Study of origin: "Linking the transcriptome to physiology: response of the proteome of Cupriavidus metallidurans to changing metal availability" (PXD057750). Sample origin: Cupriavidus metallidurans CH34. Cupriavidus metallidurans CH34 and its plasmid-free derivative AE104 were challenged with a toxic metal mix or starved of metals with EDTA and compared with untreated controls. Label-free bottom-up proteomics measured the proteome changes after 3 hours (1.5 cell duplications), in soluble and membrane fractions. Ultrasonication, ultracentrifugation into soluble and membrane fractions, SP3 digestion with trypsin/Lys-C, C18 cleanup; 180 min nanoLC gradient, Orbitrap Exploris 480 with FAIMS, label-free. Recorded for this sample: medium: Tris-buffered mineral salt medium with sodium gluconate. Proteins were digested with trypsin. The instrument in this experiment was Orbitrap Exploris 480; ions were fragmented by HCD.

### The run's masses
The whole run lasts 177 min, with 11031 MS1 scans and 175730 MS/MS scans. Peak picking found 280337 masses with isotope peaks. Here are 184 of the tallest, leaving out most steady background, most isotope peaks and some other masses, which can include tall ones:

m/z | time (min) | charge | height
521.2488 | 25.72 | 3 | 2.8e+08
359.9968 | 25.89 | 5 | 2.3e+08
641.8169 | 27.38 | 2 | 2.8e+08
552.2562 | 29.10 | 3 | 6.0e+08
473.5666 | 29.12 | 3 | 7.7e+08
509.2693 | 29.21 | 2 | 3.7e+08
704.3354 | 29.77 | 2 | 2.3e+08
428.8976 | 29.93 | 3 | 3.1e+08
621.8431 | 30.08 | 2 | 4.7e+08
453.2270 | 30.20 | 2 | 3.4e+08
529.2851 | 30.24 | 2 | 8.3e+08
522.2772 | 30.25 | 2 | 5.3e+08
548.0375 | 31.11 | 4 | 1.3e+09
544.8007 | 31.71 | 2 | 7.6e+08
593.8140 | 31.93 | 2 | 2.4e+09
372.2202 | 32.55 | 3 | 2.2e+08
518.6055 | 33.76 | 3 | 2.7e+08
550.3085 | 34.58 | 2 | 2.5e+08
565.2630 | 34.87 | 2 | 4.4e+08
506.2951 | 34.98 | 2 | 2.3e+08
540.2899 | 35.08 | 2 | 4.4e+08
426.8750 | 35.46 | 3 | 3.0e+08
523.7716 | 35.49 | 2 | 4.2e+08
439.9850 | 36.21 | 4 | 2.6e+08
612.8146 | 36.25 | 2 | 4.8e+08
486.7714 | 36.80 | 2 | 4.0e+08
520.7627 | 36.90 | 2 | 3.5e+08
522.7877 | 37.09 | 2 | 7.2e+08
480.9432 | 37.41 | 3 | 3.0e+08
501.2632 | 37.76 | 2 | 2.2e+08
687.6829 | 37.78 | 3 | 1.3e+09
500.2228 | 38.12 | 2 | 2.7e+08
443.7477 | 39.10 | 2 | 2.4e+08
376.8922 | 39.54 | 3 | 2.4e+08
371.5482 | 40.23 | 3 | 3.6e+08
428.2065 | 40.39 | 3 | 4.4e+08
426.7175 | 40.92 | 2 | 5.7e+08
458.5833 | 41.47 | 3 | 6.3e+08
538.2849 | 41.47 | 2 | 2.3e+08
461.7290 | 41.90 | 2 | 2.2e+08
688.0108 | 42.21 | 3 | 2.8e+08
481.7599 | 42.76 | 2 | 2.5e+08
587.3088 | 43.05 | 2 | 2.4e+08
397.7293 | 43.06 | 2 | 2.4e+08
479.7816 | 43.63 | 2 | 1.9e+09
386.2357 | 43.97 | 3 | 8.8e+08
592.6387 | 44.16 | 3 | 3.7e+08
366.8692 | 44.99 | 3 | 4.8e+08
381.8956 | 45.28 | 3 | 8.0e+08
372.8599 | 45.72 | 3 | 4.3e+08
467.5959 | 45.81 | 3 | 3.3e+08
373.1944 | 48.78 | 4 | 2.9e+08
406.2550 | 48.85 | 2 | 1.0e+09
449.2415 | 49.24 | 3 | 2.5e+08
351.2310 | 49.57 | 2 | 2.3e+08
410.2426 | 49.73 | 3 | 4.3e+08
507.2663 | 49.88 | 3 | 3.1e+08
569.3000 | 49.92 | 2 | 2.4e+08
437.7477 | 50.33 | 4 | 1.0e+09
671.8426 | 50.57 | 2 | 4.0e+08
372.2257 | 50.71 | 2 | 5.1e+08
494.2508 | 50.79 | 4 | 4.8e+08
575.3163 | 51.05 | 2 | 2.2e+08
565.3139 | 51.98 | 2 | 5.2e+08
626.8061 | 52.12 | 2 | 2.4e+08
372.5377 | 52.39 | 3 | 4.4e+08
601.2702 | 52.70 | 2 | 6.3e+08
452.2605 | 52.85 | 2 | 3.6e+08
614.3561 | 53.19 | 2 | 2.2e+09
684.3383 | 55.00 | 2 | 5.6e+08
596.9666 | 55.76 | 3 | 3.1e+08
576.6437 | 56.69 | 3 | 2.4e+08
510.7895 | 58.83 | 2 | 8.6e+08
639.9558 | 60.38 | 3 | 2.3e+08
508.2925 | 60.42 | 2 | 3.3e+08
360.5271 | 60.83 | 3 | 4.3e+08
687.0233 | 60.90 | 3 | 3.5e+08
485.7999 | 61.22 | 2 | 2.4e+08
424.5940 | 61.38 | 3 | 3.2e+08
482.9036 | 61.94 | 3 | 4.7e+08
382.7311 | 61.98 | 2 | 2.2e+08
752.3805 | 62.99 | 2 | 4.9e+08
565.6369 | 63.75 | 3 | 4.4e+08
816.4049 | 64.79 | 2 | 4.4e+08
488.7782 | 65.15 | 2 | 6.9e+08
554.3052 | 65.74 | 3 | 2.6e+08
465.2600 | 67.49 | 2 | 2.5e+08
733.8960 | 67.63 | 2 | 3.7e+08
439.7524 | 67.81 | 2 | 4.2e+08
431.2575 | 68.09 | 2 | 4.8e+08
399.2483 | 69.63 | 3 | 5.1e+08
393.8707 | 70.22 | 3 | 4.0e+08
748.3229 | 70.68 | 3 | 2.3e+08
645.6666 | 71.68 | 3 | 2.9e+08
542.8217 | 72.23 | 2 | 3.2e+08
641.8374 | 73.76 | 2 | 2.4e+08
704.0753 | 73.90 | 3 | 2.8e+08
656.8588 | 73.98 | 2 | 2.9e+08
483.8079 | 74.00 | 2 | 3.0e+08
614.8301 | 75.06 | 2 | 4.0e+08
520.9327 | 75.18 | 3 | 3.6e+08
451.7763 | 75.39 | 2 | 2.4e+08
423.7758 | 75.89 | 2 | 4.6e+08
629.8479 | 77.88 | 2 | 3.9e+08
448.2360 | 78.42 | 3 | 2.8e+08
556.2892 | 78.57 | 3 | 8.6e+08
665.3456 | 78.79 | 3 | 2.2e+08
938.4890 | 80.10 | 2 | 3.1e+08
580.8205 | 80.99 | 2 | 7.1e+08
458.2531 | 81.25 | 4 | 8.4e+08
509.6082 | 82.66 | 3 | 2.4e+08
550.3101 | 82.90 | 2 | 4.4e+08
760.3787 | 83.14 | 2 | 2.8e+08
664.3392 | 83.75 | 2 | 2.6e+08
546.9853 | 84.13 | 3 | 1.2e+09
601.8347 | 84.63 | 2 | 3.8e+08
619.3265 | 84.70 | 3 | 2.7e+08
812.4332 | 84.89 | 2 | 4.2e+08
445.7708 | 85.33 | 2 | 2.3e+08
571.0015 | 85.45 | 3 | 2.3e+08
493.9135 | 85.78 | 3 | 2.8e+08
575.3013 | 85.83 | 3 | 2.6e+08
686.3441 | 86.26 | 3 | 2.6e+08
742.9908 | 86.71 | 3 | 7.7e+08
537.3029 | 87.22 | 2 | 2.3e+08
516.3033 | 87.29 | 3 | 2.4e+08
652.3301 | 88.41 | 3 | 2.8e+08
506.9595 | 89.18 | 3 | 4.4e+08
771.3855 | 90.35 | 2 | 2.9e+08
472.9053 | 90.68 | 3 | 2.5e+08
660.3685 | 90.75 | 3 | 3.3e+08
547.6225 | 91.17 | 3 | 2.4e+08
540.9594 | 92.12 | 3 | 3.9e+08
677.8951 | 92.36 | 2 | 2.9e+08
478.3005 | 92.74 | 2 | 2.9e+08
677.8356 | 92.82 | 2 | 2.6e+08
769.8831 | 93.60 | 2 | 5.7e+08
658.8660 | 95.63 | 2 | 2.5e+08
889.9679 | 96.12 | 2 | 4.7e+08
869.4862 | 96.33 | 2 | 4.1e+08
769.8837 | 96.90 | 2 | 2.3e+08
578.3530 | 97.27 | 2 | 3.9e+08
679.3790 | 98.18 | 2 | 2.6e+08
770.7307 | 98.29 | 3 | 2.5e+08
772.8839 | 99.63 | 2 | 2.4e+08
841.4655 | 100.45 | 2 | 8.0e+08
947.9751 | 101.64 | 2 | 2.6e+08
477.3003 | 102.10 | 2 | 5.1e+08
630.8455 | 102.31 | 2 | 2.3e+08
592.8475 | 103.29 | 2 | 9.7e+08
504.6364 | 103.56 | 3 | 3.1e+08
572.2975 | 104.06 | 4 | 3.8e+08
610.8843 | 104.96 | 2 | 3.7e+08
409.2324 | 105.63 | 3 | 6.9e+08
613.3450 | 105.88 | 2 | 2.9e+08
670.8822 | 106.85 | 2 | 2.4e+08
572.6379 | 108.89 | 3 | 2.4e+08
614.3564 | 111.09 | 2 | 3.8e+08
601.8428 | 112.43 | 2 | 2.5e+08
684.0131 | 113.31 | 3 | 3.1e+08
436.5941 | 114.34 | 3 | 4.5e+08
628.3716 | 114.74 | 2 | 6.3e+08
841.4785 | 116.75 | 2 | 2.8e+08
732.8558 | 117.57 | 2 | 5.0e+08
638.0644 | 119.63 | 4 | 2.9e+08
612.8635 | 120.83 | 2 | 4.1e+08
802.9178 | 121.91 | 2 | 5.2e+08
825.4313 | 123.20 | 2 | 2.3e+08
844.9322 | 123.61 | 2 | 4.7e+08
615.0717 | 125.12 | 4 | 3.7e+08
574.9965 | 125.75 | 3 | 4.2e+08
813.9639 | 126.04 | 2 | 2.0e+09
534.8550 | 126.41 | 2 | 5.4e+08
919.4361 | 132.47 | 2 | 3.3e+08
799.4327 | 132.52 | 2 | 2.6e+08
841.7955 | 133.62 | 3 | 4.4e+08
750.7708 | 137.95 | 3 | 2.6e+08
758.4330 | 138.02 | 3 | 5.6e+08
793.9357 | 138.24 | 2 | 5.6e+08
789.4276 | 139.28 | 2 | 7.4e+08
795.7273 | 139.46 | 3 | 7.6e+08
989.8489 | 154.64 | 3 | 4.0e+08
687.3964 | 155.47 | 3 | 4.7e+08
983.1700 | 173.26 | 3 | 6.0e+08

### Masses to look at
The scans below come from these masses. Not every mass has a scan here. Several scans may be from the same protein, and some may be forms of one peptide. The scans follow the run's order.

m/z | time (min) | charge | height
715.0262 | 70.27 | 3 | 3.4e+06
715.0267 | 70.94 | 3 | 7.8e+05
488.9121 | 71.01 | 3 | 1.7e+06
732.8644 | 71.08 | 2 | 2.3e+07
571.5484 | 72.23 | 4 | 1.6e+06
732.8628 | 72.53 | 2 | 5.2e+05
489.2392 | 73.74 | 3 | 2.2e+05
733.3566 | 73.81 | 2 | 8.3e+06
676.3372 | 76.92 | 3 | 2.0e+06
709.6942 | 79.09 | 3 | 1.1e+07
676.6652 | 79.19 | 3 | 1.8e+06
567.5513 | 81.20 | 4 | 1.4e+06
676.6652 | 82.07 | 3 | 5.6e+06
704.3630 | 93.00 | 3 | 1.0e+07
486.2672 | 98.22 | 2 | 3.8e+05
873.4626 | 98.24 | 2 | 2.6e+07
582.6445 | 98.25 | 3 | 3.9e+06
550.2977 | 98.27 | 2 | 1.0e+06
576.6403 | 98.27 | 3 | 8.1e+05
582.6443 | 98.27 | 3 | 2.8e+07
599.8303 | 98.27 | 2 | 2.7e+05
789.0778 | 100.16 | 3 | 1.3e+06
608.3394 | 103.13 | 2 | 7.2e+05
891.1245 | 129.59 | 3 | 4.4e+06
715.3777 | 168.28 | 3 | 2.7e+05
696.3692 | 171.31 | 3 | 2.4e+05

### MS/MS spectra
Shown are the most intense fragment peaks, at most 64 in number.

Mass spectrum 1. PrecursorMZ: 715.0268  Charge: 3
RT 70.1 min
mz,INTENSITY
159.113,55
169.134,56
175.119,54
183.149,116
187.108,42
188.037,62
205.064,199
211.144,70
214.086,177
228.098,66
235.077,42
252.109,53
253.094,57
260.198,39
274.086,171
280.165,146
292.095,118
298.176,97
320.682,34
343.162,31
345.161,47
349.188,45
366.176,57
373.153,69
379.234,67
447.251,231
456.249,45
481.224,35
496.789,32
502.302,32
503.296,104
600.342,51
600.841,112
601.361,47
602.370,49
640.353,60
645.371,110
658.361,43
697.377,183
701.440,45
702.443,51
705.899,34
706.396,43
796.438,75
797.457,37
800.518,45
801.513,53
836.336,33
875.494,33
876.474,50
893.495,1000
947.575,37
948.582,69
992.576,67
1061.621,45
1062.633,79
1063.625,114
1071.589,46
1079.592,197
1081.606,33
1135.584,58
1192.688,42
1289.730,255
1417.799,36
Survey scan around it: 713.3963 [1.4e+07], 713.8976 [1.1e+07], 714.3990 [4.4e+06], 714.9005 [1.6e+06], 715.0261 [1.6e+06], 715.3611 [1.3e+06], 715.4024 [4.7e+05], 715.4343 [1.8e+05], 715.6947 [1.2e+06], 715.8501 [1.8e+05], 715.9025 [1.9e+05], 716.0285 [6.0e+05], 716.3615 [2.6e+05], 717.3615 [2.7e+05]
Candidates, best first:
1. GM(+15.99)SVM(+15.99)STGAPISVPVGHGTLGR - 99%
What each peak is:
159.113: internal SV-CO
175.119: y1+
183.149: internal PI-CO
187.108: internal SV
205.064: b2+
211.144: internal PI
228.098: b3-CH4SO+
235.077: internal M(+15.99)S
252.109: internal GHG
274.086: b3-H2O+
280.165: internal PIS-H2O
292.095: b3+
298.176: internal PIS
320.682: y6++
349.188: y7++
373.153: b4-H2O+
447.251: y9++
496.789: y10++
503.296: y5+
640.353: y6+
645.371: y13++
697.377: y7+
796.438: y8+
836.336: b9-H2O+
875.494: y9-H2O+
876.474: y9-NH3+
893.495: y9+
992.576: y10+
1079.592: y11+
1192.688: y12+
1289.730: y13+
1417.799: y15+

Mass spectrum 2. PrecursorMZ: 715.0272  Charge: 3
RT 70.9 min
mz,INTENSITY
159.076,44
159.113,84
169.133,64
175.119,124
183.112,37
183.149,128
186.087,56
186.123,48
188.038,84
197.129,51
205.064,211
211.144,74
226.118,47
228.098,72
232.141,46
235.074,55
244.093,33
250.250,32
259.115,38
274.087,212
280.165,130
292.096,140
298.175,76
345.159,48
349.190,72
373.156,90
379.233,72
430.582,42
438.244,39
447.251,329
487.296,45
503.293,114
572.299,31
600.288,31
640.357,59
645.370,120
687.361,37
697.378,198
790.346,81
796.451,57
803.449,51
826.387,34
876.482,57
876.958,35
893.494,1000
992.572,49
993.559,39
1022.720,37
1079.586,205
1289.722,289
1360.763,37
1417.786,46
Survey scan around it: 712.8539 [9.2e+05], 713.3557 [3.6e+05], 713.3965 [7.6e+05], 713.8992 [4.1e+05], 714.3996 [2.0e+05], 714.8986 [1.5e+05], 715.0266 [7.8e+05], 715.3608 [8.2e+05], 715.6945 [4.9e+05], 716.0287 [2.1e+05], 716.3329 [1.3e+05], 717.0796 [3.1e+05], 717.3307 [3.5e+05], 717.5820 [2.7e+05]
Same precursor as scan 1. Recurring here: scan 1's y8+, y9+, y9++, y10+, y11+, y13+, y13++ and y15+.
Candidates, best first:
1. GM(+15.99)SVM(+15.99)STGAPISVPVGHGTLGR - 99%
What each peak is:
159.076: internal TG
169.133: internal VP-CO
175.119: y1+
183.149: internal PI-CO
197.129: internal VP
205.064: b2+
211.144: internal PI
226.118: internal GAP
228.098: b3-CH4SO+
232.141: y2+
235.074: internal M(+15.99)S
274.087: b3-H2O+
280.165: internal PIS-H2O
292.096: b3+
298.175: internal PIS
349.190: y7++
373.156: b4-H2O+
438.244: y9-H2O++
447.251: y9++
503.293: y5+
640.357: y6+
645.370: y13++
697.378: y7+
796.451: y8+
803.449: y17++
876.482: y9-NH3+
876.958: y18++
893.494: y9+
992.572: y10+
1079.586: y11+
1289.722: y13+
1360.763: y14+
1417.786: y15+

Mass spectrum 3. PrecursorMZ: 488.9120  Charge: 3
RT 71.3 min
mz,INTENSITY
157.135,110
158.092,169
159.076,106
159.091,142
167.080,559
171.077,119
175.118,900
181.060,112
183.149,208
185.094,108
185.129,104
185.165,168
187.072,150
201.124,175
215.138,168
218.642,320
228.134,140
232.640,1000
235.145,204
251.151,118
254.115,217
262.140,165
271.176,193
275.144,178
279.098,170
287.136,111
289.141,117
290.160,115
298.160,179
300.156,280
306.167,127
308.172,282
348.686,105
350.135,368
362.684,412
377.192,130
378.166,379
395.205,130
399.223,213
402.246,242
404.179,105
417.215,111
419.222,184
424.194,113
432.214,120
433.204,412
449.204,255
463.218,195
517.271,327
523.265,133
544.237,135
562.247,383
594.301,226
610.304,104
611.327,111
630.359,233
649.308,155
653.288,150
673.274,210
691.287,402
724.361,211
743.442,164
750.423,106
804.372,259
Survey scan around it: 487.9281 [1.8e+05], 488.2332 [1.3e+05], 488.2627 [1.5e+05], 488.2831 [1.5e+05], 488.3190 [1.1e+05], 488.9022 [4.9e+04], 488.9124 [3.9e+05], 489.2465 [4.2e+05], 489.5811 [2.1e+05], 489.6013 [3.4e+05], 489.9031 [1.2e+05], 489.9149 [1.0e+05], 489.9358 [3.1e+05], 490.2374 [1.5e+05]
Candidates, best first:
1. VYDALVLEEGNDK - 99%
What each peak is:
235.145: a2+
262.140: y2+
300.156: internal DAL
350.135: internal YDA
378.166: b3+
399.223: internal DALV
433.204: y4+
449.204: b4+
463.218: internal YDAL
544.237: y5-H2O+
562.247: y5+
673.274: y6-H2O+
691.287: y6+
804.372: y7+

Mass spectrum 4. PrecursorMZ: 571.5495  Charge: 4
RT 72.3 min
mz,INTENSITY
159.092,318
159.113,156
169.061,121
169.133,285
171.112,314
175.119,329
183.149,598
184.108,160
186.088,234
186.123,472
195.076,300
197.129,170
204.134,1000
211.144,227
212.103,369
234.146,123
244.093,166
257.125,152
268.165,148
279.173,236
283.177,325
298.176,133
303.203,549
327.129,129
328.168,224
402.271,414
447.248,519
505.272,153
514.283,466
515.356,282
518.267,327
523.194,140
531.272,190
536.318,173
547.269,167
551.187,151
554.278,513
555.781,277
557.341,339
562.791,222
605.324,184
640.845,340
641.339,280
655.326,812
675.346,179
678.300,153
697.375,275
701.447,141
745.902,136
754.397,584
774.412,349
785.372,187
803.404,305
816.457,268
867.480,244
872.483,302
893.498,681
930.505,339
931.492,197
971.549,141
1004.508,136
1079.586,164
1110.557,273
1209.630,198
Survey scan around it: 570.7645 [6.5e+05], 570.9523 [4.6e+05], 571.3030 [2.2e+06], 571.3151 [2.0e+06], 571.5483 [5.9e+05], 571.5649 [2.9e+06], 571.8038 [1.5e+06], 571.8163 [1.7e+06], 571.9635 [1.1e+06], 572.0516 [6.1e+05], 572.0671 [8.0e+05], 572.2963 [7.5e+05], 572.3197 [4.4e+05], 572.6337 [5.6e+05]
Against scan 2, the neutral mass is about 140.11 Da heavier. The peaks in common include that scan's y1+, y7+, y9+, y9++ and y11+.
Candidates, best first:
1. RGMSVM(+15.99)STGAPISVPVGHGTLGR - 65%
2. RGM(+15.99)SVMSTGAPISVPVGHGTLGR - 20%
The doubt is over which residue is modified.
What each peak is under the best match:
175.119: y1+
447.248: y9++
518.267: y21++++
531.272: b5+
678.300: b6+
697.375: y7+
893.498: y9+
1079.586: y11+

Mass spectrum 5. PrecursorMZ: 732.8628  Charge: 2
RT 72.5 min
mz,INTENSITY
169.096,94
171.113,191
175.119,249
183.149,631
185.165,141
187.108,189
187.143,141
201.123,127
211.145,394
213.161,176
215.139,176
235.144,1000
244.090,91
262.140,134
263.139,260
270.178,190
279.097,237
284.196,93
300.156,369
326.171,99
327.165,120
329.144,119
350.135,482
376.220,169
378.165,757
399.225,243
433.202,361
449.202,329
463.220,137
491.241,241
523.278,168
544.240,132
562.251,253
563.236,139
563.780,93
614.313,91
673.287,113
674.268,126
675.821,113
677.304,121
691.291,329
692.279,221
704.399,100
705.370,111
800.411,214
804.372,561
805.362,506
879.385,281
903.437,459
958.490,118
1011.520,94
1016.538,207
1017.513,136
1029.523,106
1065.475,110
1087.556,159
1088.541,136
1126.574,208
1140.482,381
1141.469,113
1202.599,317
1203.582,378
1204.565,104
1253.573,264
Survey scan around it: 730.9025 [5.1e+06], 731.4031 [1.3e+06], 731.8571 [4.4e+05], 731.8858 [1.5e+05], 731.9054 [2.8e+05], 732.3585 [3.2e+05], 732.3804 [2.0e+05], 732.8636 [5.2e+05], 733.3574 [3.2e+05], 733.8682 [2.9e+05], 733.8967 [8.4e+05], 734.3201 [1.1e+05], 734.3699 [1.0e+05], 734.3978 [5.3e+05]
Same neutral mass as scan 3, in a different charge state. Recurring here: scan 3's b3+, b4+, y2+, y4+, y5+, y6+ and y7+.
Candidates, best first:
1. VYDALVLEEGNDK - 99%
What each peak is:
235.144: a2+
262.140: y2+
263.139: b2+
284.196: internal ALV
300.156: internal DAL
350.135: internal YDA
378.165: b3+
399.225: internal DALV
433.202: y4+
449.202: b4+
463.220: internal YDAL
544.240: y5-H2O+
562.251: y5+
673.287: y6-H2O+
674.268: y6-NH3+
691.291: y6+
804.372: y7+
903.437: y8+
1016.538: y9+
1087.556: y10+
1202.599: y11+
1203.582: b11+

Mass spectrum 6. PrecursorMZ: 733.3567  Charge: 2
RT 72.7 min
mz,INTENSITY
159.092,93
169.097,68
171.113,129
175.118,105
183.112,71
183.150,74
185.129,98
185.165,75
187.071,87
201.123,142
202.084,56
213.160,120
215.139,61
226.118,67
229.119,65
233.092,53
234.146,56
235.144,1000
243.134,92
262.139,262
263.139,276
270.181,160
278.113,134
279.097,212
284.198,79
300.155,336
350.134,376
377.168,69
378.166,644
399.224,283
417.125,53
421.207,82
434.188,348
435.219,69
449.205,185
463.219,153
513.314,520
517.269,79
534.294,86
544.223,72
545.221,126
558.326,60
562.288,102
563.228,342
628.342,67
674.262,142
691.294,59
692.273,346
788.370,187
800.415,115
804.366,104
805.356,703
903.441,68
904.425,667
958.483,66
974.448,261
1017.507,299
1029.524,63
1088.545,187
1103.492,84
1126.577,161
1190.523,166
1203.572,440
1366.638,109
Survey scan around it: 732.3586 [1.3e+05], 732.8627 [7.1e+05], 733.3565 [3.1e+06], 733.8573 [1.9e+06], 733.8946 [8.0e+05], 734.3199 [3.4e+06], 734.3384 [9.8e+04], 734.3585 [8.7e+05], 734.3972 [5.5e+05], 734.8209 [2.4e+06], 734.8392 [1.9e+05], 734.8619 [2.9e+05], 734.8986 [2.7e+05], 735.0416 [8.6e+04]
Relative to scan 3, the neutral mass is about 0.98 Da heavier. Shared peaks include that scan's b3+, b4+ and y2+. Shifted by that mass: scan 3's y4+ to 434.188, y5+ to 563.228, y6+ to 692.273, y7+ to 805.356.
Candidates, best first:
1. VYDALVLEEGN(+0.98)DK - 99%
What each peak is:
185.129: internal AL
185.165: internal LV-CO
187.071: internal DA
213.160: internal LV
215.139: internal LE-CO
235.144: a2+
243.134: internal LE
262.139: y2+
263.139: b2+
279.097: internal YD
284.198: internal ALV
300.155: internal DAL
350.134: internal YDA
377.168: y3+
378.166: b3+
399.224: internal DALV
417.125: internal EGN(+0.98)D
421.207: a4+
434.188: y4+
449.205: b4+
463.219: internal YDAL
534.294: a5+
545.221: y5-H2O+
562.288: b5+
563.228: y5+
674.262: y6-H2O+
692.273: y6+
805.356: y7+
904.425: y8+
1017.507: y9+
1088.545: y10+
1203.572: y11+
1366.638: y12+

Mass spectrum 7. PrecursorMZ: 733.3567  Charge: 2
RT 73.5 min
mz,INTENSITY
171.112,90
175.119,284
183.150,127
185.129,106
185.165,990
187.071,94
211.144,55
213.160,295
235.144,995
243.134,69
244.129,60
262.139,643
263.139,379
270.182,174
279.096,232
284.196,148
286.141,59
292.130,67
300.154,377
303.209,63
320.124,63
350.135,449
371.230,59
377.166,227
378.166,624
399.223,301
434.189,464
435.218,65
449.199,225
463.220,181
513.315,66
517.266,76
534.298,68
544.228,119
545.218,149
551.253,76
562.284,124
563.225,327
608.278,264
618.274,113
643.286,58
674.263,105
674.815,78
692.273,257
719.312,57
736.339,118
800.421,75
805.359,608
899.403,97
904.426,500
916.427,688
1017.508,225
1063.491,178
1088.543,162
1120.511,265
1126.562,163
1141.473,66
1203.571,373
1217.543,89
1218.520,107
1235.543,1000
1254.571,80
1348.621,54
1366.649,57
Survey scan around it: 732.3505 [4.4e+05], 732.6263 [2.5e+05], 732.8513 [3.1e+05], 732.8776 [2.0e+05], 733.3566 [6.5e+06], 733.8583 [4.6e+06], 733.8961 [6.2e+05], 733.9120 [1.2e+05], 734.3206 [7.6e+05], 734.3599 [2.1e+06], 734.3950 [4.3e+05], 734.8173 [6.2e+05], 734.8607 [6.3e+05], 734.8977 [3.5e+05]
The same precursor as scan 6. The peaks in common include scan 6's y5+, y6+, y7+, y8+, y9+, y10+, y11+ and y12+.
Candidates, best first:
1. VYDALVLEEGN(+0.98)DK - 99%
What each peak is:
185.129: internal AL
185.165: internal LV-CO
187.071: internal DA
213.160: internal LV
235.144: a2+
243.134: internal LE
244.129: y2-H2O+
262.139: y2+
263.139: b2+
279.096: internal YD
284.196: internal ALV
300.154: internal DAL
350.135: internal YDA
377.166: y3+
378.166: b3+
399.223: internal DALV
434.189: y4+
449.199: b4+
463.220: internal YDAL
545.218: y5-H2O+
562.284: b5+
563.225: y5+
674.263: y6-H2O+
674.815: y12-H2O++
692.273: y6+
805.359: y7+
904.426: y8+
1017.508: y9+
1088.543: y10+
1203.571: y11+
1348.621: y12-H2O+
1366.649: y12+

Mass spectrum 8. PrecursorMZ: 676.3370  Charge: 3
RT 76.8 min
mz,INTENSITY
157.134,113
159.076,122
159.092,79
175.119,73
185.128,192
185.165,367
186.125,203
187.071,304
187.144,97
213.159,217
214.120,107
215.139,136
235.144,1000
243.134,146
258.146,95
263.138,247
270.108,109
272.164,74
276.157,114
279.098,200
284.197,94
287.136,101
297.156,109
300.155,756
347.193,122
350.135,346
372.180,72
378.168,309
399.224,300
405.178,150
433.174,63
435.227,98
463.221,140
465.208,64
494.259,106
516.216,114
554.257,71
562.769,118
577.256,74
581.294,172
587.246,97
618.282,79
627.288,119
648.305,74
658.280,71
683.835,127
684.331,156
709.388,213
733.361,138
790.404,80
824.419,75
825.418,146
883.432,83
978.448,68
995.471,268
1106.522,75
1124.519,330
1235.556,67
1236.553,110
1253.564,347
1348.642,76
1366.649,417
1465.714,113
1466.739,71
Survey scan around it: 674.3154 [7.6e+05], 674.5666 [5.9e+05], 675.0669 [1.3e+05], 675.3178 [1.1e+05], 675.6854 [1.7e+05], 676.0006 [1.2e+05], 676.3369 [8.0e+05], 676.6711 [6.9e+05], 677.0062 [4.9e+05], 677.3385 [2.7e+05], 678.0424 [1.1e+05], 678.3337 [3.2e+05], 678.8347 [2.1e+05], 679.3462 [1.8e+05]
Compared with scan 3, this peptide measures about 562.27 Da heavier. Recurring here: scan 3's b3+. Moved by the same mass: that scan's y2+ to 824.419 (y7+ here), y4+ to 995.471 (y9+ here), y5+ to 1124.519 (y10+ here), y6+ to 1253.564 (y11+ here), y7+ to 1366.649 (y12+ here).
Candidates, best first:
1. VYDALVLEEGNDKSFAEK - 99%
What each peak is:
157.134: internal AL-CO
159.076: internal DA-CO
185.128: internal AL
185.165: internal LV-CO
187.071: internal DA
213.159: internal LV
215.139: internal LE-CO
235.144: a2+
243.134: internal LE
258.146: y2-H2O+
263.138: b2+
276.157: y2+
279.098: internal YD
284.197: internal ALV
300.155: internal DAL
347.193: y3+
350.135: internal YDA
378.168: b3+
399.224: internal DALV
463.221: internal YDAL
494.259: y4+
554.257: y10-NH3++
562.769: y10++
581.294: y5+
618.282: y11-H2O++
627.288: y11++
683.835: y12++
684.331: y12++ 13C
709.388: y6+
733.361: y13++
824.419: y7+
825.418: y15++
978.448: y9-NH3+
995.471: y9+
1106.522: y10-H2O+
1124.519: y10+
1235.556: y11-H2O+
1236.553: y11-NH3+
1253.564: y11+
1348.642: y12-H2O+
1366.649: y12+
1465.714: y13+

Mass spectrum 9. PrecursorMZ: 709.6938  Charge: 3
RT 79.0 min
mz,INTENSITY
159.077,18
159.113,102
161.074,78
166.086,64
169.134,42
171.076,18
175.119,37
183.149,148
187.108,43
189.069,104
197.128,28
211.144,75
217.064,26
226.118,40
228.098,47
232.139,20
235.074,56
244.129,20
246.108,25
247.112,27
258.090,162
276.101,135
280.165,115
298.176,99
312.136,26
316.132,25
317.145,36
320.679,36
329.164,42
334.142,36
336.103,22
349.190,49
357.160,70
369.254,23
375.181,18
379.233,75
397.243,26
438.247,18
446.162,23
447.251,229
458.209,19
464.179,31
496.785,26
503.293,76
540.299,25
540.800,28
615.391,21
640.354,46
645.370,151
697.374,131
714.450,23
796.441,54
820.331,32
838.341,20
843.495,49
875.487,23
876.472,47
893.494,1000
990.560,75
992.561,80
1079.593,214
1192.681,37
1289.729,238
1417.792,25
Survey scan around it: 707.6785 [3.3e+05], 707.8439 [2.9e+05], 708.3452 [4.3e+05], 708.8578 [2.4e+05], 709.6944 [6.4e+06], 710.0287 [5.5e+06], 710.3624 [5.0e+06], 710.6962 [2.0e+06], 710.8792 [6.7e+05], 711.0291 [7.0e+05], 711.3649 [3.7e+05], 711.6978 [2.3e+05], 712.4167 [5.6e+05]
Relative to scan 1, the neutral mass is about 16.00 Da lighter. The peaks in common include scan 1's y9++, y10+, y10++, y11+, y12+, y13+, y13++ and y15+. Shifted by that mass: that scan's b2+ to 189.069, b3+ to 276.101.
Candidates, best first:
1. GMSVM(+15.99)STGAPISVPVGHGTLGR - 99%
What each peak is:
159.077: internal TG
159.113: internal SV-CO
161.074: a2+
169.134: internal VP-CO
175.119: y1+
183.149: internal PI-CO
187.108: internal SV
189.069: b2+
197.128: internal VP
211.144: internal PI
217.064: internal M(+15.99)S-H2O
226.118: internal GAP
228.098: internal STG-H2O
232.139: y2+
235.074: internal M(+15.99)S
246.108: internal STG
247.112: internal VM(+15.99)
258.090: b3-H2O+
276.101: b3+
280.165: internal PIS-H2O
298.176: internal PIS
316.132: internal SVM(+15.99)-H2O
317.145: internal STGA
320.679: y6++
334.142: internal SVM(+15.99)
349.190: y7++
357.160: b4-H2O+
397.243: internal PISV
438.247: y9-H2O++
447.251: y9++
458.209: b5-CH4SO+
496.785: y10++
503.293: y5+
540.299: y11++
540.800: y11++ 13C
640.354: y6+
645.370: y13++
697.374: y7+
796.441: y8+
820.331: b9-H2O+
838.341: b9+
875.487: y9-H2O+
876.472: y9-NH3+
893.494: y9+
992.561: y10+
1079.593: y11+
1192.681: y12+
1289.729: y13+
1417.792: y15+

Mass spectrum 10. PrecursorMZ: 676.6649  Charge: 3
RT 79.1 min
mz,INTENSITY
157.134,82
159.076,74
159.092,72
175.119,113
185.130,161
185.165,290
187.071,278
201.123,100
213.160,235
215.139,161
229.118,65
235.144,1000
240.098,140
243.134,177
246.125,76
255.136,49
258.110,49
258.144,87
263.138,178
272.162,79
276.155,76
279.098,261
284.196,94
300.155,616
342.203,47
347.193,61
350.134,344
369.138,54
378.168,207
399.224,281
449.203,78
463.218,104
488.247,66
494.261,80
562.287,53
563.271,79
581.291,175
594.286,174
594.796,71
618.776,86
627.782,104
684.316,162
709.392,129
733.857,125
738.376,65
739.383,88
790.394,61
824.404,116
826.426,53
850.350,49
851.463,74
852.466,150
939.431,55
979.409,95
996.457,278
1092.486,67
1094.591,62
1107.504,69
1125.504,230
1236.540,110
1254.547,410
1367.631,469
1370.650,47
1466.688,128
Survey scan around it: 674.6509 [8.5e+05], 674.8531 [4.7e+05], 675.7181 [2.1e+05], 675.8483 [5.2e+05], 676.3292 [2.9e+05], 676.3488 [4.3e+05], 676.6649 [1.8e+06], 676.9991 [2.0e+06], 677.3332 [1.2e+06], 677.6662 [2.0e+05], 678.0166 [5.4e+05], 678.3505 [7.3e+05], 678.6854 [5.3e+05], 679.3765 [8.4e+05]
Against scan 8, the neutral mass is about 0.98 Da heavier. Recurring here: scan 8's b2+, b3+, y2+, y3+, y4+, y5+, y6+ and y7+. Moved by the same mass, divided by the ion's charge: scan 8's y9+ to 996.457, y10+ to 1125.504, y11+ to 1254.547, y11++ to 627.782, y12+ to 1367.631.
Candidates, best first:
1. VYDALVLEEGN(+0.98)DKSFAEK - 98%
What each peak is:
157.134: internal AL-CO
159.076: internal DA-CO
185.130: internal AL
185.165: internal LV-CO
187.071: internal DA
213.160: internal LV
215.139: internal LE-CO
235.144: a2+
243.134: internal LE
258.144: y2-H2O+
263.138: b2+
276.155: y2+
279.098: internal YD
284.196: internal ALV
300.155: internal DAL
342.203: internal VLE
347.193: y3+
350.134: internal YDA
378.168: b3+
399.224: internal DALV
449.203: b4+
463.218: internal YDAL
494.261: y4+
562.287: b5+
581.291: y5+
618.776: y11-H2O++
627.782: y11++
684.316: y12++
709.392: y6+
733.857: y13++
790.394: y14++
824.404: y7+
939.431: y8+
996.457: y9+
1107.504: y10-H2O+
1125.504: y10+
1236.540: y11-H2O+
1254.547: y11+
1367.631: y12+
1466.688: y13+

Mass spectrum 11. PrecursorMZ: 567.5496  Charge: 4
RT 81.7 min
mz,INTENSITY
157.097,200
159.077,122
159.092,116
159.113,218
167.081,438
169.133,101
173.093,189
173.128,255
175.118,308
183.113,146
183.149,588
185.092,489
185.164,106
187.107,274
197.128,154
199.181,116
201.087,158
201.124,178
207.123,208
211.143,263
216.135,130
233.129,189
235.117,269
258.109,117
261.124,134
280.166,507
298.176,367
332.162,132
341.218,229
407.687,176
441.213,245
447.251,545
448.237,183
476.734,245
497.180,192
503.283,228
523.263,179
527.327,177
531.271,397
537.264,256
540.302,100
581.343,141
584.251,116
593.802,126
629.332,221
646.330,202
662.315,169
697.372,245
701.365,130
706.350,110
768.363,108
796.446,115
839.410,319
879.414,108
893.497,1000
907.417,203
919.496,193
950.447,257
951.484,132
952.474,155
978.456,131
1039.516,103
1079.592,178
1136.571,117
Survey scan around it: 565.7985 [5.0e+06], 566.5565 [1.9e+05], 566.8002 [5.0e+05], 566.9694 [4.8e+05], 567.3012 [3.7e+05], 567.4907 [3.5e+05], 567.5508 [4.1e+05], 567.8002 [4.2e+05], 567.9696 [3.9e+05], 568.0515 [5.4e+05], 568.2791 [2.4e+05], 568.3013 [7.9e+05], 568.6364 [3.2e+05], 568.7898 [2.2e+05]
Against scan 2, this peptide measures about 124.11 Da heavier. The peaks in common include scan 2's y1+, y7+, y8+, y9+, y9++ and y11+.
Candidates, best first:
1. RGMSVMSTGAPISVPVGHGTLGR - 90%
What each peak is:
175.118: y1+
233.129: y7+++
280.166: internal PIS-H2O
298.176: internal PIS
447.251: y9++
531.271: b5+
540.302: y11++
662.315: b6+
697.372: y7+
796.446: y8+
879.414: a9+
893.497: y9+
907.417: b9+
978.456: b10+
1079.592: y11+

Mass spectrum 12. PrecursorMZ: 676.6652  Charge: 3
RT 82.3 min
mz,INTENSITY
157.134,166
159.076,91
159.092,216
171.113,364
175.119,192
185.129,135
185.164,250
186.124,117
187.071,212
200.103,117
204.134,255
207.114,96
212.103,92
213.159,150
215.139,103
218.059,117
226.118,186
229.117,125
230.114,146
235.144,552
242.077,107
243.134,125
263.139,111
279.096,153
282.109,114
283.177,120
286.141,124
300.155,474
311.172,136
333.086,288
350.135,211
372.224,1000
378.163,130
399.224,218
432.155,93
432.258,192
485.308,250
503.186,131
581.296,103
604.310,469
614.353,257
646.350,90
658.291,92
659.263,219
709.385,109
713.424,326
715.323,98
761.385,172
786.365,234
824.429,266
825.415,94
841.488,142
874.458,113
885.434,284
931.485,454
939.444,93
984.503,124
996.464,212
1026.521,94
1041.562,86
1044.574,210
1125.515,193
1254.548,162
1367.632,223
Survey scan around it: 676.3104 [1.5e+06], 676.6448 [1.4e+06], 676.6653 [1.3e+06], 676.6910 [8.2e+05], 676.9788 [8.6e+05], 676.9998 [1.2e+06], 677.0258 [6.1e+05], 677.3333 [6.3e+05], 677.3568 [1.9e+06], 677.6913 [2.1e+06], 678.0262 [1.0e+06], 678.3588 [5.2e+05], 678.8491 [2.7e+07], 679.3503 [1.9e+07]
The same precursor as scan 10, but 3 min later. The peaks in common include scan 10's b3+, y5+, y6+, y8+, y9+, y10+, y11+ and y12+.
Candidates, best first:
1. VYDALVLEEGN(+0.98)DKSFAEK - 98%
What each peak is:
235.144: a2+
263.139: b2+
378.163: b3+
581.296: y5+
709.385: y6+
824.429: y7+
939.444: y8+
996.464: y9+
1125.515: y10+
1254.548: y11+
1367.632: y12+

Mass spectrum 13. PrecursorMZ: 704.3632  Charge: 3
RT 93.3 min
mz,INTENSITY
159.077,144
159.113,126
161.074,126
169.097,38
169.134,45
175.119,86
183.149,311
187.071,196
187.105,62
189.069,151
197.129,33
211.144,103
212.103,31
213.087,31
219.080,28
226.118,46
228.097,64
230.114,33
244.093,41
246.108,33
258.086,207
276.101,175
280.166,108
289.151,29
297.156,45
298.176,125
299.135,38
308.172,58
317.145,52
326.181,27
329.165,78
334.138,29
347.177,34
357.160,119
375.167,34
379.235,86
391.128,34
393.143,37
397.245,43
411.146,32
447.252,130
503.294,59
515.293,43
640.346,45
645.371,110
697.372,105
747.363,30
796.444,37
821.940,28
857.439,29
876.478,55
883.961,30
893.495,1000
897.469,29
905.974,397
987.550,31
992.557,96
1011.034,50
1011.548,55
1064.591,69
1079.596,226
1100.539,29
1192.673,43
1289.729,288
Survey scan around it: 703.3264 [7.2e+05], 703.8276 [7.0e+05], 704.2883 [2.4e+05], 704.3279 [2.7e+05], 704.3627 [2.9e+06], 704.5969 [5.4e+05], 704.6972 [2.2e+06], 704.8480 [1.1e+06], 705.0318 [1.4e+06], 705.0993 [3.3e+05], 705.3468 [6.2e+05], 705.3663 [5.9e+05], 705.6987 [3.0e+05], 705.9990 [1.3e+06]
Compared with scan 9, this peptide measures about 15.99 Da lighter. The peaks in common include scan 9's y8+, y9+, y9++, y10+, y11+, y12+, y13+ and y13++.
Candidates, best first:
1. GMSVMSTGAPISVPVGHGTLGR - 99%
What each peak is:
159.077: internal TG
159.113: internal SV-CO
161.074: a2+
169.097: internal AP
169.134: internal VP-CO
175.119: y1+
183.149: internal PI-CO
187.105: internal SV
189.069: b2+
197.129: internal VP
211.144: internal PI
212.103: internal TGA-H2O
219.080: internal MS
226.118: internal GAP
228.097: internal STG-H2O
230.114: internal TGA
246.108: internal STG
258.086: b3-H2O+
276.101: b3+
280.166: internal PIS-H2O
298.176: internal PIS
317.145: internal STGA
347.177: a4+
357.160: b4-H2O+
375.167: b4+
397.245: internal PISV
447.252: y9++
503.294: y5+
640.346: y6+
645.371: y13++
697.372: y7+
796.444: y8+
876.478: y9-NH3+
893.495: y9+
992.557: y10+
1079.596: y11+
1192.673: y12+
1289.729: y13+

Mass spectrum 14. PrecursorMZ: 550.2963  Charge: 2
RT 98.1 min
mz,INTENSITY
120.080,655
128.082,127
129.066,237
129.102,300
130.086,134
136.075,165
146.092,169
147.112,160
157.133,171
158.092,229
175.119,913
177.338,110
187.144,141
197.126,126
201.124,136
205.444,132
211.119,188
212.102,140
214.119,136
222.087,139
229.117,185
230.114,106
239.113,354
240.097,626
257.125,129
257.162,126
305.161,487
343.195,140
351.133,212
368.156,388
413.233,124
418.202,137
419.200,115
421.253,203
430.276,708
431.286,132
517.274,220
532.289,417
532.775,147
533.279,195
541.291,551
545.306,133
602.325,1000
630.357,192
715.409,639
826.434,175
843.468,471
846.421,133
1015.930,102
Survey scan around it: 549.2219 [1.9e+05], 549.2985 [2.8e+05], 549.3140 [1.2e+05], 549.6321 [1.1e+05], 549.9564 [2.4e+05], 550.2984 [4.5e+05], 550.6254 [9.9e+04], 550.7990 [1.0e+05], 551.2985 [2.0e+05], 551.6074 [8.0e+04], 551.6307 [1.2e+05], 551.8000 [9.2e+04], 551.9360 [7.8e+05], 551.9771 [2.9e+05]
Candidates, best first:
1. QQQLGDGVVR - 99%
What each peak is:
158.092: y1-NH3+
175.119: y1+
239.113: b2-H2O+
240.097: b2-NH3+
257.125: b2+
257.162: y2-NH3+
368.156: b3-NH3+
413.233: y8-H2O++
430.276: y4+
541.291: p-H2O++
545.306: y5+
602.325: y6+
715.409: y7+
826.434: y8-NH3+
843.468: y8+

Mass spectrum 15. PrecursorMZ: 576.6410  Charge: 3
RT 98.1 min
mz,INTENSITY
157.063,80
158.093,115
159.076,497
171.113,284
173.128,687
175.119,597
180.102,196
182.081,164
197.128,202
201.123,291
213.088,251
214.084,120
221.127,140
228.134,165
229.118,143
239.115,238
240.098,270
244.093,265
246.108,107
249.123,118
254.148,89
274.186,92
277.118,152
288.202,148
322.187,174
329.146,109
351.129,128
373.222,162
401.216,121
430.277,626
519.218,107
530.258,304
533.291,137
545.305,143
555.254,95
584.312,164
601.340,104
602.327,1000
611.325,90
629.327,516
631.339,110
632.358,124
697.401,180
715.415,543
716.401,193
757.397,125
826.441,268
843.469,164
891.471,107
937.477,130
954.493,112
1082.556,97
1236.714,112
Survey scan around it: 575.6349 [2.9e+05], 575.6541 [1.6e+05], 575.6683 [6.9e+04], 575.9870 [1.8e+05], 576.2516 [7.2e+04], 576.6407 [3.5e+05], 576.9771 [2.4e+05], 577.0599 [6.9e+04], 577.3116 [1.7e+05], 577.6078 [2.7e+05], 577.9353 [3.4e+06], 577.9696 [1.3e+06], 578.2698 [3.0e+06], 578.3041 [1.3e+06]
Relative to scan 14, the neutral mass is about 628.32 Da heavier. The two peak together, so the shorter may have broken off the longer in the ion source. Shared peaks include that scan's y1+, y4+, y5+, y6+, y7+ and y8+.
Candidates, best first:
1. GLT(-18.01)FEVQQQLGDGVVR - 55%
2. GLTFE(-18.01)VQQQLGDGVVR - 35%
The doubt is over which residue is modified.
What each peak is under the best match:
158.093: y1-NH3+
171.113: b2+
175.119: y1+
197.128: internal LT(-18.01)
201.123: internal EV-CO
228.134: internal VQ
229.118: internal EV
249.123: internal FE-CO
254.148: b3+
274.186: y2+
277.118: internal FE
329.146: internal GDGV
373.222: a4+
401.216: b4+
430.277: y4+
530.258: b5+
545.305: y5+
584.312: y6-H2O+
602.327: y6+
611.325: b6-H2O+
629.327: b6+
697.401: y7-H2O+
715.415: y7+
757.397: b7+
826.441: y8-NH3+
843.469: y8+
954.493: y9-NH3+
1082.556: y10-NH3+

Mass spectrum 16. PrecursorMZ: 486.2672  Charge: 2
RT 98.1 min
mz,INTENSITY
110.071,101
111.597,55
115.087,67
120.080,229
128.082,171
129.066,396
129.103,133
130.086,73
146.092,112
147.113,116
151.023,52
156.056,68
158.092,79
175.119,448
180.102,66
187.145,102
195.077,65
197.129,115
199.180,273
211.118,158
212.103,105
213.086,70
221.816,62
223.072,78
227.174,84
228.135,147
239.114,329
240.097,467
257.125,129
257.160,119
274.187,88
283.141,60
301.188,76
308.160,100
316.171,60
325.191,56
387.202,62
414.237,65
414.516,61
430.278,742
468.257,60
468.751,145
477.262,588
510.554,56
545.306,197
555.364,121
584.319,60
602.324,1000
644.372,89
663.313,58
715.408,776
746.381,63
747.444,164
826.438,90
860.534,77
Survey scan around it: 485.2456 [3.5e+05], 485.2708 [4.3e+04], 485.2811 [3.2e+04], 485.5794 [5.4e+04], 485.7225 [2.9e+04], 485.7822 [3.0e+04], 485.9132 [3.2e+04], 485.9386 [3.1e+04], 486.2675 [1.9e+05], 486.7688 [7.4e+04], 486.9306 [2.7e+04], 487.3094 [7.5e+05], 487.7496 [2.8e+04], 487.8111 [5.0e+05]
Compared with scan 14, this peptide measures about 128.06 Da lighter. Recurring here: that scan's b2+, y1+, y4+, y5+, y6+ and y7+.
Candidates, best first:
1. QQLGDGVVR - 99%
What each peak is:
158.092: y1-NH3+
175.119: y1+
239.114: b2-H2O+
240.097: b2-NH3+
257.125: b2+
257.160: y2-NH3+
274.187: y2+
430.278: y4+
477.262: p-H2O++
545.306: y5+
584.319: y6-H2O+
602.324: y6+
715.408: y7+
826.438: y8-NH3+

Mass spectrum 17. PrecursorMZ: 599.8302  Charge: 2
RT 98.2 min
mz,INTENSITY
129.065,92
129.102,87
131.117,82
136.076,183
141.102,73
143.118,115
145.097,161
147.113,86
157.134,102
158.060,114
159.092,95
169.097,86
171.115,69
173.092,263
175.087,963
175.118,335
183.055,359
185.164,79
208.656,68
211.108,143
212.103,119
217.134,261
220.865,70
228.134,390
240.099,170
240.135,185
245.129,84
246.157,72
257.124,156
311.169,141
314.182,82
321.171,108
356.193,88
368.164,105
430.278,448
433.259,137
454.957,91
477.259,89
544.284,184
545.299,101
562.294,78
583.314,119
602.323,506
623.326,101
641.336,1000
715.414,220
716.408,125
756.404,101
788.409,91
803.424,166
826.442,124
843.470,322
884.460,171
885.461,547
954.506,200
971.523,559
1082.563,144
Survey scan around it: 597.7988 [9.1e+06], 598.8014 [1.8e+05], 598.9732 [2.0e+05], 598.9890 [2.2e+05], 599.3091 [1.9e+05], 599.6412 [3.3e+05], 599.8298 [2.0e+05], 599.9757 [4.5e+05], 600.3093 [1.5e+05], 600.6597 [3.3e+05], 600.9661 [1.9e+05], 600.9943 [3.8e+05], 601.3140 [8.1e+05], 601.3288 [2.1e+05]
Relative to scan 14, this peptide measures about 99.07 Da heavier. The two peak together, so the shorter may have broken off the longer in the ion source. Shared peaks include scan 14's y1+, y4+, y5+, y6+, y7+ and y8+. Moved by the same mass: scan 14's b2+ to 356.193 (b3+ here).
Candidates, best first:
1. VQQQLGDGVVR - 99%
What each peak is:
175.118: y1+
211.108: b2-NH3+
228.134: b2+
356.193: b3+
430.278: y4+
477.259: y9-H2O++
545.299: y5+
602.323: y6+
715.414: y7+
826.442: y8-NH3+
843.470: y8+
954.506: y9-NH3+
971.523: y9+
1082.563: y10-NH3+

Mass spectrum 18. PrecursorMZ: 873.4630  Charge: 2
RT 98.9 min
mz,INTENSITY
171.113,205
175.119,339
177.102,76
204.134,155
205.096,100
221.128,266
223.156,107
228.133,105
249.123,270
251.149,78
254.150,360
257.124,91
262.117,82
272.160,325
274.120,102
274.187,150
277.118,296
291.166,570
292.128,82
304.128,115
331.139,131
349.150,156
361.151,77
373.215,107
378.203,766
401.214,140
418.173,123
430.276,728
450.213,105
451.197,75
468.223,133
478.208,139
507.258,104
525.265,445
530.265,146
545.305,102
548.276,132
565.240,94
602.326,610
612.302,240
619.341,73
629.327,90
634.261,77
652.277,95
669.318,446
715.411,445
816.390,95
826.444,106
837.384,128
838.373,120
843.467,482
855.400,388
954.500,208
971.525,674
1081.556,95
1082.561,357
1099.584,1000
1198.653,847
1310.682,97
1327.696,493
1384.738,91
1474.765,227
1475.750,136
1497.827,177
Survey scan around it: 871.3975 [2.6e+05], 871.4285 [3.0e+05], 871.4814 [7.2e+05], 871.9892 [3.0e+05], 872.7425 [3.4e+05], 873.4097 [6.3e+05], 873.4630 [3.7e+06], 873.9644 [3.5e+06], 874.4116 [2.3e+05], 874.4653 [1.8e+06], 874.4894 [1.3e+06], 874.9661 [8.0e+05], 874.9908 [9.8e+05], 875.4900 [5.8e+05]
Against scan 17, this peptide measures about 547.27 Da heavier. Shared peaks include that scan's y1+, y4+, y5+, y6+, y7+, y8+ and y9+.
Candidates, best first:
1. GLTFEVQQQLGDGVVR - 99%
What each peak is:
171.113: b2+
175.119: y1+
221.128: internal TF-CO
228.133: internal VQ
249.123: internal TF
254.150: b3-H2O+
257.124: internal QQ
272.160: b3+
274.187: y2+
277.118: internal FE
401.214: b4-H2O+
430.276: y4+
530.265: b5-H2O+
545.305: y5+
548.276: b5+
602.326: y6+
629.327: b6-H2O+
715.411: y7+
826.444: y8-NH3+
843.467: y8+
954.500: y9-NH3+
971.525: y9+
1082.561: y10-NH3+
1099.584: y10+
1198.653: y11+
1327.696: y12+
1474.765: y13+

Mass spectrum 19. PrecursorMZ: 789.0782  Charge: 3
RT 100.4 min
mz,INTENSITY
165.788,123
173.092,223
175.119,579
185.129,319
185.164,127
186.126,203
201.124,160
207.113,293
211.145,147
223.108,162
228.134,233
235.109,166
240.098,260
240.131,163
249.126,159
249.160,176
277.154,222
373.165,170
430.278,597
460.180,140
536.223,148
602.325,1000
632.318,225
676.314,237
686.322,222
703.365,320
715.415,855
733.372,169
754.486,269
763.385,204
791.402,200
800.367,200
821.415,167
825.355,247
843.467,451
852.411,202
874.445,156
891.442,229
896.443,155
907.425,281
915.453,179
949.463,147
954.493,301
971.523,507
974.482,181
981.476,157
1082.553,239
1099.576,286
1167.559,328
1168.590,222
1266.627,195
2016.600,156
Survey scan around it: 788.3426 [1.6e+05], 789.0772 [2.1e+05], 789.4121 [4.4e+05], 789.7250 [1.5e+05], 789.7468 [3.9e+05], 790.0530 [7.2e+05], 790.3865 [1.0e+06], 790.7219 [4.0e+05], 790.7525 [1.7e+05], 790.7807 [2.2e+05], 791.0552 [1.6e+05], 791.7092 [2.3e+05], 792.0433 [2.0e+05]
Compared with scan 18, the neutral mass is about 619.30 Da heavier. The peaks in common include scan 18's y1+, y4+, y6+, y7+, y8+, y9+ and y10+. Shifted by that mass: that scan's b3+ to 891.442 (b8+ here), b5+ to 1167.559 (b10+ here).
Candidates, best first:
1. SFAEK(+57.02)GLTFEVQQQLGDGVVR - 70%
What each peak is:
175.119: y1+
207.113: a2+
228.134: internal VQ
235.109: b2+
430.278: y4+
602.325: y6+
715.415: y7+
843.467: y8+
874.445: b8-NH3+
891.442: b8+
954.493: y9-NH3+
971.523: y9+
1082.553: y10-NH3+
1099.576: y10+
1167.559: b10+
1266.627: b11+

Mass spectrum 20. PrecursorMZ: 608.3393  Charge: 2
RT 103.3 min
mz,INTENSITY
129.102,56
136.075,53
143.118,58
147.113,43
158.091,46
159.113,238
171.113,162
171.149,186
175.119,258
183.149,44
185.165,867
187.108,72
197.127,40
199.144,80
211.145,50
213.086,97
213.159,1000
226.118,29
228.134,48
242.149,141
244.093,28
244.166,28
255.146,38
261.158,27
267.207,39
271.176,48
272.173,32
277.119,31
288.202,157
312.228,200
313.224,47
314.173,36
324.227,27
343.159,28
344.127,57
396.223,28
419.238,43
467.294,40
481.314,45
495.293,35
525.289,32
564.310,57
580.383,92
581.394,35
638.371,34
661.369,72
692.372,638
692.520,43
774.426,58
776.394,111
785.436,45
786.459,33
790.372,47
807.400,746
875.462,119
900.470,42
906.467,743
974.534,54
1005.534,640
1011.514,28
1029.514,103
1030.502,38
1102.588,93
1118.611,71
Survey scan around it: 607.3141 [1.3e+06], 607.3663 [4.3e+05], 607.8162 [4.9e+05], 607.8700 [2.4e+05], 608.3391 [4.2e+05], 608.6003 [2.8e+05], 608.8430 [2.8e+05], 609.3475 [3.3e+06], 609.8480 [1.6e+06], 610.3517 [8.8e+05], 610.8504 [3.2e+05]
Candidates, best first:
1. IGAVVDIEFPR - 90%
What each peak is:
143.118: a2+
158.091: y1-NH3+
171.113: b2+
175.119: y1+
242.149: b3+
255.146: y2-NH3+
272.173: y2+
419.238: y3+
661.369: y5+
776.394: y6+
875.462: y7+
974.534: y8+
1102.588: y10+

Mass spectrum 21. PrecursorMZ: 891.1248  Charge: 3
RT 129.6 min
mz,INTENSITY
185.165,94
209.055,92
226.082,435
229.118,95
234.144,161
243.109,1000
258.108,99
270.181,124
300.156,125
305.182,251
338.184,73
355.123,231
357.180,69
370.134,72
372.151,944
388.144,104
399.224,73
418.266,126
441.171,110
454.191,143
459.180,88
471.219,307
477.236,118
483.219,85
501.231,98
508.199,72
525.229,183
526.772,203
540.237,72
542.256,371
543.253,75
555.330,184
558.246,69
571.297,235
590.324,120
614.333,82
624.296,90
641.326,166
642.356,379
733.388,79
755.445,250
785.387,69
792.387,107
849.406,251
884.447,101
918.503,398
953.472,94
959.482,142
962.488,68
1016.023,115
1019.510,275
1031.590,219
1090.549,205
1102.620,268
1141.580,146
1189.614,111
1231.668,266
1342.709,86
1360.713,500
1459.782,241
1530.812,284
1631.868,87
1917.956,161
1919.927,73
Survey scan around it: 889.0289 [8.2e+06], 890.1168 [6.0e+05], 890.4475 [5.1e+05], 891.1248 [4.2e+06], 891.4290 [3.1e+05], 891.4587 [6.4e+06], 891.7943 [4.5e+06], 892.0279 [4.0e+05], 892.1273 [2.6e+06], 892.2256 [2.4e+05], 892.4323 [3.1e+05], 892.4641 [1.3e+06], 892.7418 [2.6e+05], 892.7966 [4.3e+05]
Candidates, best first:
1. NQEVAVIGGGNTAVEEALYLSHIASK with an M+1 precursor - 90%
What each peak is:
226.082: b2-NH3+
229.118: internal EV
234.144: y2+
243.109: b2+
258.108: internal QE
270.181: internal VAV
300.156: internal EVA
305.182: y3+
338.184: internal LSH
355.123: b3-NH3+
372.151: b3+
399.224: internal EVAV
418.266: y4+
454.191: b4-NH3+
471.219: b4+
477.236: internal EALY
525.229: b5-NH3+
542.256: b5+
555.330: y5+
624.296: b6-NH3+
641.326: b6+
642.356: y6+
755.445: y7+
918.503: y8+
1031.590: y9+
1102.620: y10+
1231.668: y11+
1342.709: y12-H2O+
1360.713: y12+
1459.782: y13+
1530.812: y14+
1631.868: y15+

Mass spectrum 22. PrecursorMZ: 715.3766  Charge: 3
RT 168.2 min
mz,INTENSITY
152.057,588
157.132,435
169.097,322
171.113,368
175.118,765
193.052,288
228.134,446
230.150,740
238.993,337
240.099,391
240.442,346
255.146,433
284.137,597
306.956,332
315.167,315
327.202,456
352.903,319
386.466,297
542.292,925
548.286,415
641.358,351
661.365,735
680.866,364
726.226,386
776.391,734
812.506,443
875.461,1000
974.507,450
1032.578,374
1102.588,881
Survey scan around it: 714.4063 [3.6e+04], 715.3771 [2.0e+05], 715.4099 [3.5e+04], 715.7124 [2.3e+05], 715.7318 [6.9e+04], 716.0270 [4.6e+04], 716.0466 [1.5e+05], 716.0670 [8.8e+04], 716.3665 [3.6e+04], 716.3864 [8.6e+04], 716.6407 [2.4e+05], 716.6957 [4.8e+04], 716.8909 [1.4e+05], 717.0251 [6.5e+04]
Against scan 20, this peptide measures about 928.44 Da heavier. Recurring here: that scan's y1+, y5+, y6+, y7+ and y10+.
Candidates, best first:
1. (+57.02)-SIGNIVQC(+57.02)IGAVVDIEFPR - 75%
What each peak is:
171.113: internal IG
175.118: y1+
228.134: internal NI
230.150: a2+
255.146: y2-NH3+
315.167: b3+
327.202: internal NIV
542.292: b5+
548.286: y4+
641.358: b6+
661.365: y5+
776.391: y6+
875.461: y7+
1102.588: y10+

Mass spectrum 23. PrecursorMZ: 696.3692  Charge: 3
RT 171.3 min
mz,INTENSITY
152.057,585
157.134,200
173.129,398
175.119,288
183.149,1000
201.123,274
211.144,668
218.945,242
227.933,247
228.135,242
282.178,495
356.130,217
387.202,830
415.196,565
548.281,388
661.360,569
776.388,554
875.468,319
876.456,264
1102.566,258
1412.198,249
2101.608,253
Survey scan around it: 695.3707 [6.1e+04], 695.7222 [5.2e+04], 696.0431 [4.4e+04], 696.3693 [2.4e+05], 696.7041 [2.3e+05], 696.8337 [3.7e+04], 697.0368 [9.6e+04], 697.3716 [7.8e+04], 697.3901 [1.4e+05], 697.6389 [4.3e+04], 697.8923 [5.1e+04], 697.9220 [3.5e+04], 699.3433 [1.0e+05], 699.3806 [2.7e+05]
Relative to scan 20, the neutral mass is about 871.42 Da heavier. Shared peaks include that scan's y1+, y5+, y6+ and y7+.
Candidates, best first:
1. SIGNIVQC(+57.02)IGAVVDIEFPR - 90%
What each peak is:
173.129: a2+
175.119: y1+
201.123: b2+
228.135: internal GAV
548.281: y4+
661.360: y5+
776.388: y6+
875.468: y7+

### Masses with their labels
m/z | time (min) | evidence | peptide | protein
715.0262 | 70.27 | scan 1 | GM(+15.99)SVM(+15.99)STGAPISVPVGHGTLGR | atpD
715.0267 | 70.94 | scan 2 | GM(+15.99)SVM(+15.99)STGAPISVPVGHGTLGR | atpD
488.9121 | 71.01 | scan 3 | VYDALVLEEGNDK | atpD
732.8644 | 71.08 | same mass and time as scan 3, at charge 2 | VYDALVLEEGNDK | atpD
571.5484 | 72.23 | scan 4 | RGMSVM(+15.99)STGAPISVPVGHGTLGR (site uncertain) | atpD
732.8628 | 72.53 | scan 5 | VYDALVLEEGNDK | atpD
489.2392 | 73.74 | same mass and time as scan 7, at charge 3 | VYDALVLEEGN(+0.98)DK | atpD
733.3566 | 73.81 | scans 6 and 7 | VYDALVLEEGN(+0.98)DK | atpD
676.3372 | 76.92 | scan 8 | VYDALVLEEGNDKSFAEK | atpD
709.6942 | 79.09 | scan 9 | GMSVM(+15.99)STGAPISVPVGHGTLGR | atpD
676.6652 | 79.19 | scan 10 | VYDALVLEEGN(+0.98)DKSFAEK | atpD
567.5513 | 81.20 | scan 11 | RGMSVMSTGAPISVPVGHGTLGR | atpD
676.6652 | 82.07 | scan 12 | VYDALVLEEGN(+0.98)DKSFAEK | atpD
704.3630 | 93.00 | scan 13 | GMSVMSTGAPISVPVGHGTLGR | atpD
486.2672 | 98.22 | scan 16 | QQLGDGVVR | atpD
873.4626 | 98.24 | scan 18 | GLTFEVQQQLGDGVVR | atpD
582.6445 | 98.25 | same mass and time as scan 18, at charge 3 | GLTFEVQQQLGDGVVR | atpD
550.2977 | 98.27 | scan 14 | QQQLGDGVVR | atpD
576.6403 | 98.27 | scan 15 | GLT(-18.01)FEVQQQLGDGVVR (site uncertain) | atpD
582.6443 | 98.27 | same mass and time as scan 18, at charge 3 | GLTFEVQQQLGDGVVR | atpD
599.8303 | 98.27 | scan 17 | VQQQLGDGVVR | atpD
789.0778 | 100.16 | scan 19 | SFAEK(+57.02)GLTFEVQQQLGDGVVR (uncertain) | atpD, if the peptide is right
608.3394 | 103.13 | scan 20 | IGAVVDIEFPR | atpD
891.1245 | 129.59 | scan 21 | NQEVAVIGGGNTAVEEALYLSHIASK with an M+1 precursor | trxB
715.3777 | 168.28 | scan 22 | (+57.02)-SIGNIVQC(+57.02)IGAVVDIEFPR (uncertain) | atpD, if the peptide is right
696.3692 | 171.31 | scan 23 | SIGNIVQC(+57.02)IGAVVDIEFPR | atpD

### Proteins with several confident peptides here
- Scans 1, 2, 3, 4, 5, 6, 7, 8, 9, 10, 11, 12, 13, 14, 15, 16, 17, 18, 20 and 23: 10 peptides of ATP synthase subunit beta (atpD, Q1LHL0). These scans cover residues 2-20, 26-59 and 71-93 of its 467 residues. Scans 19 and 22 may belong here too.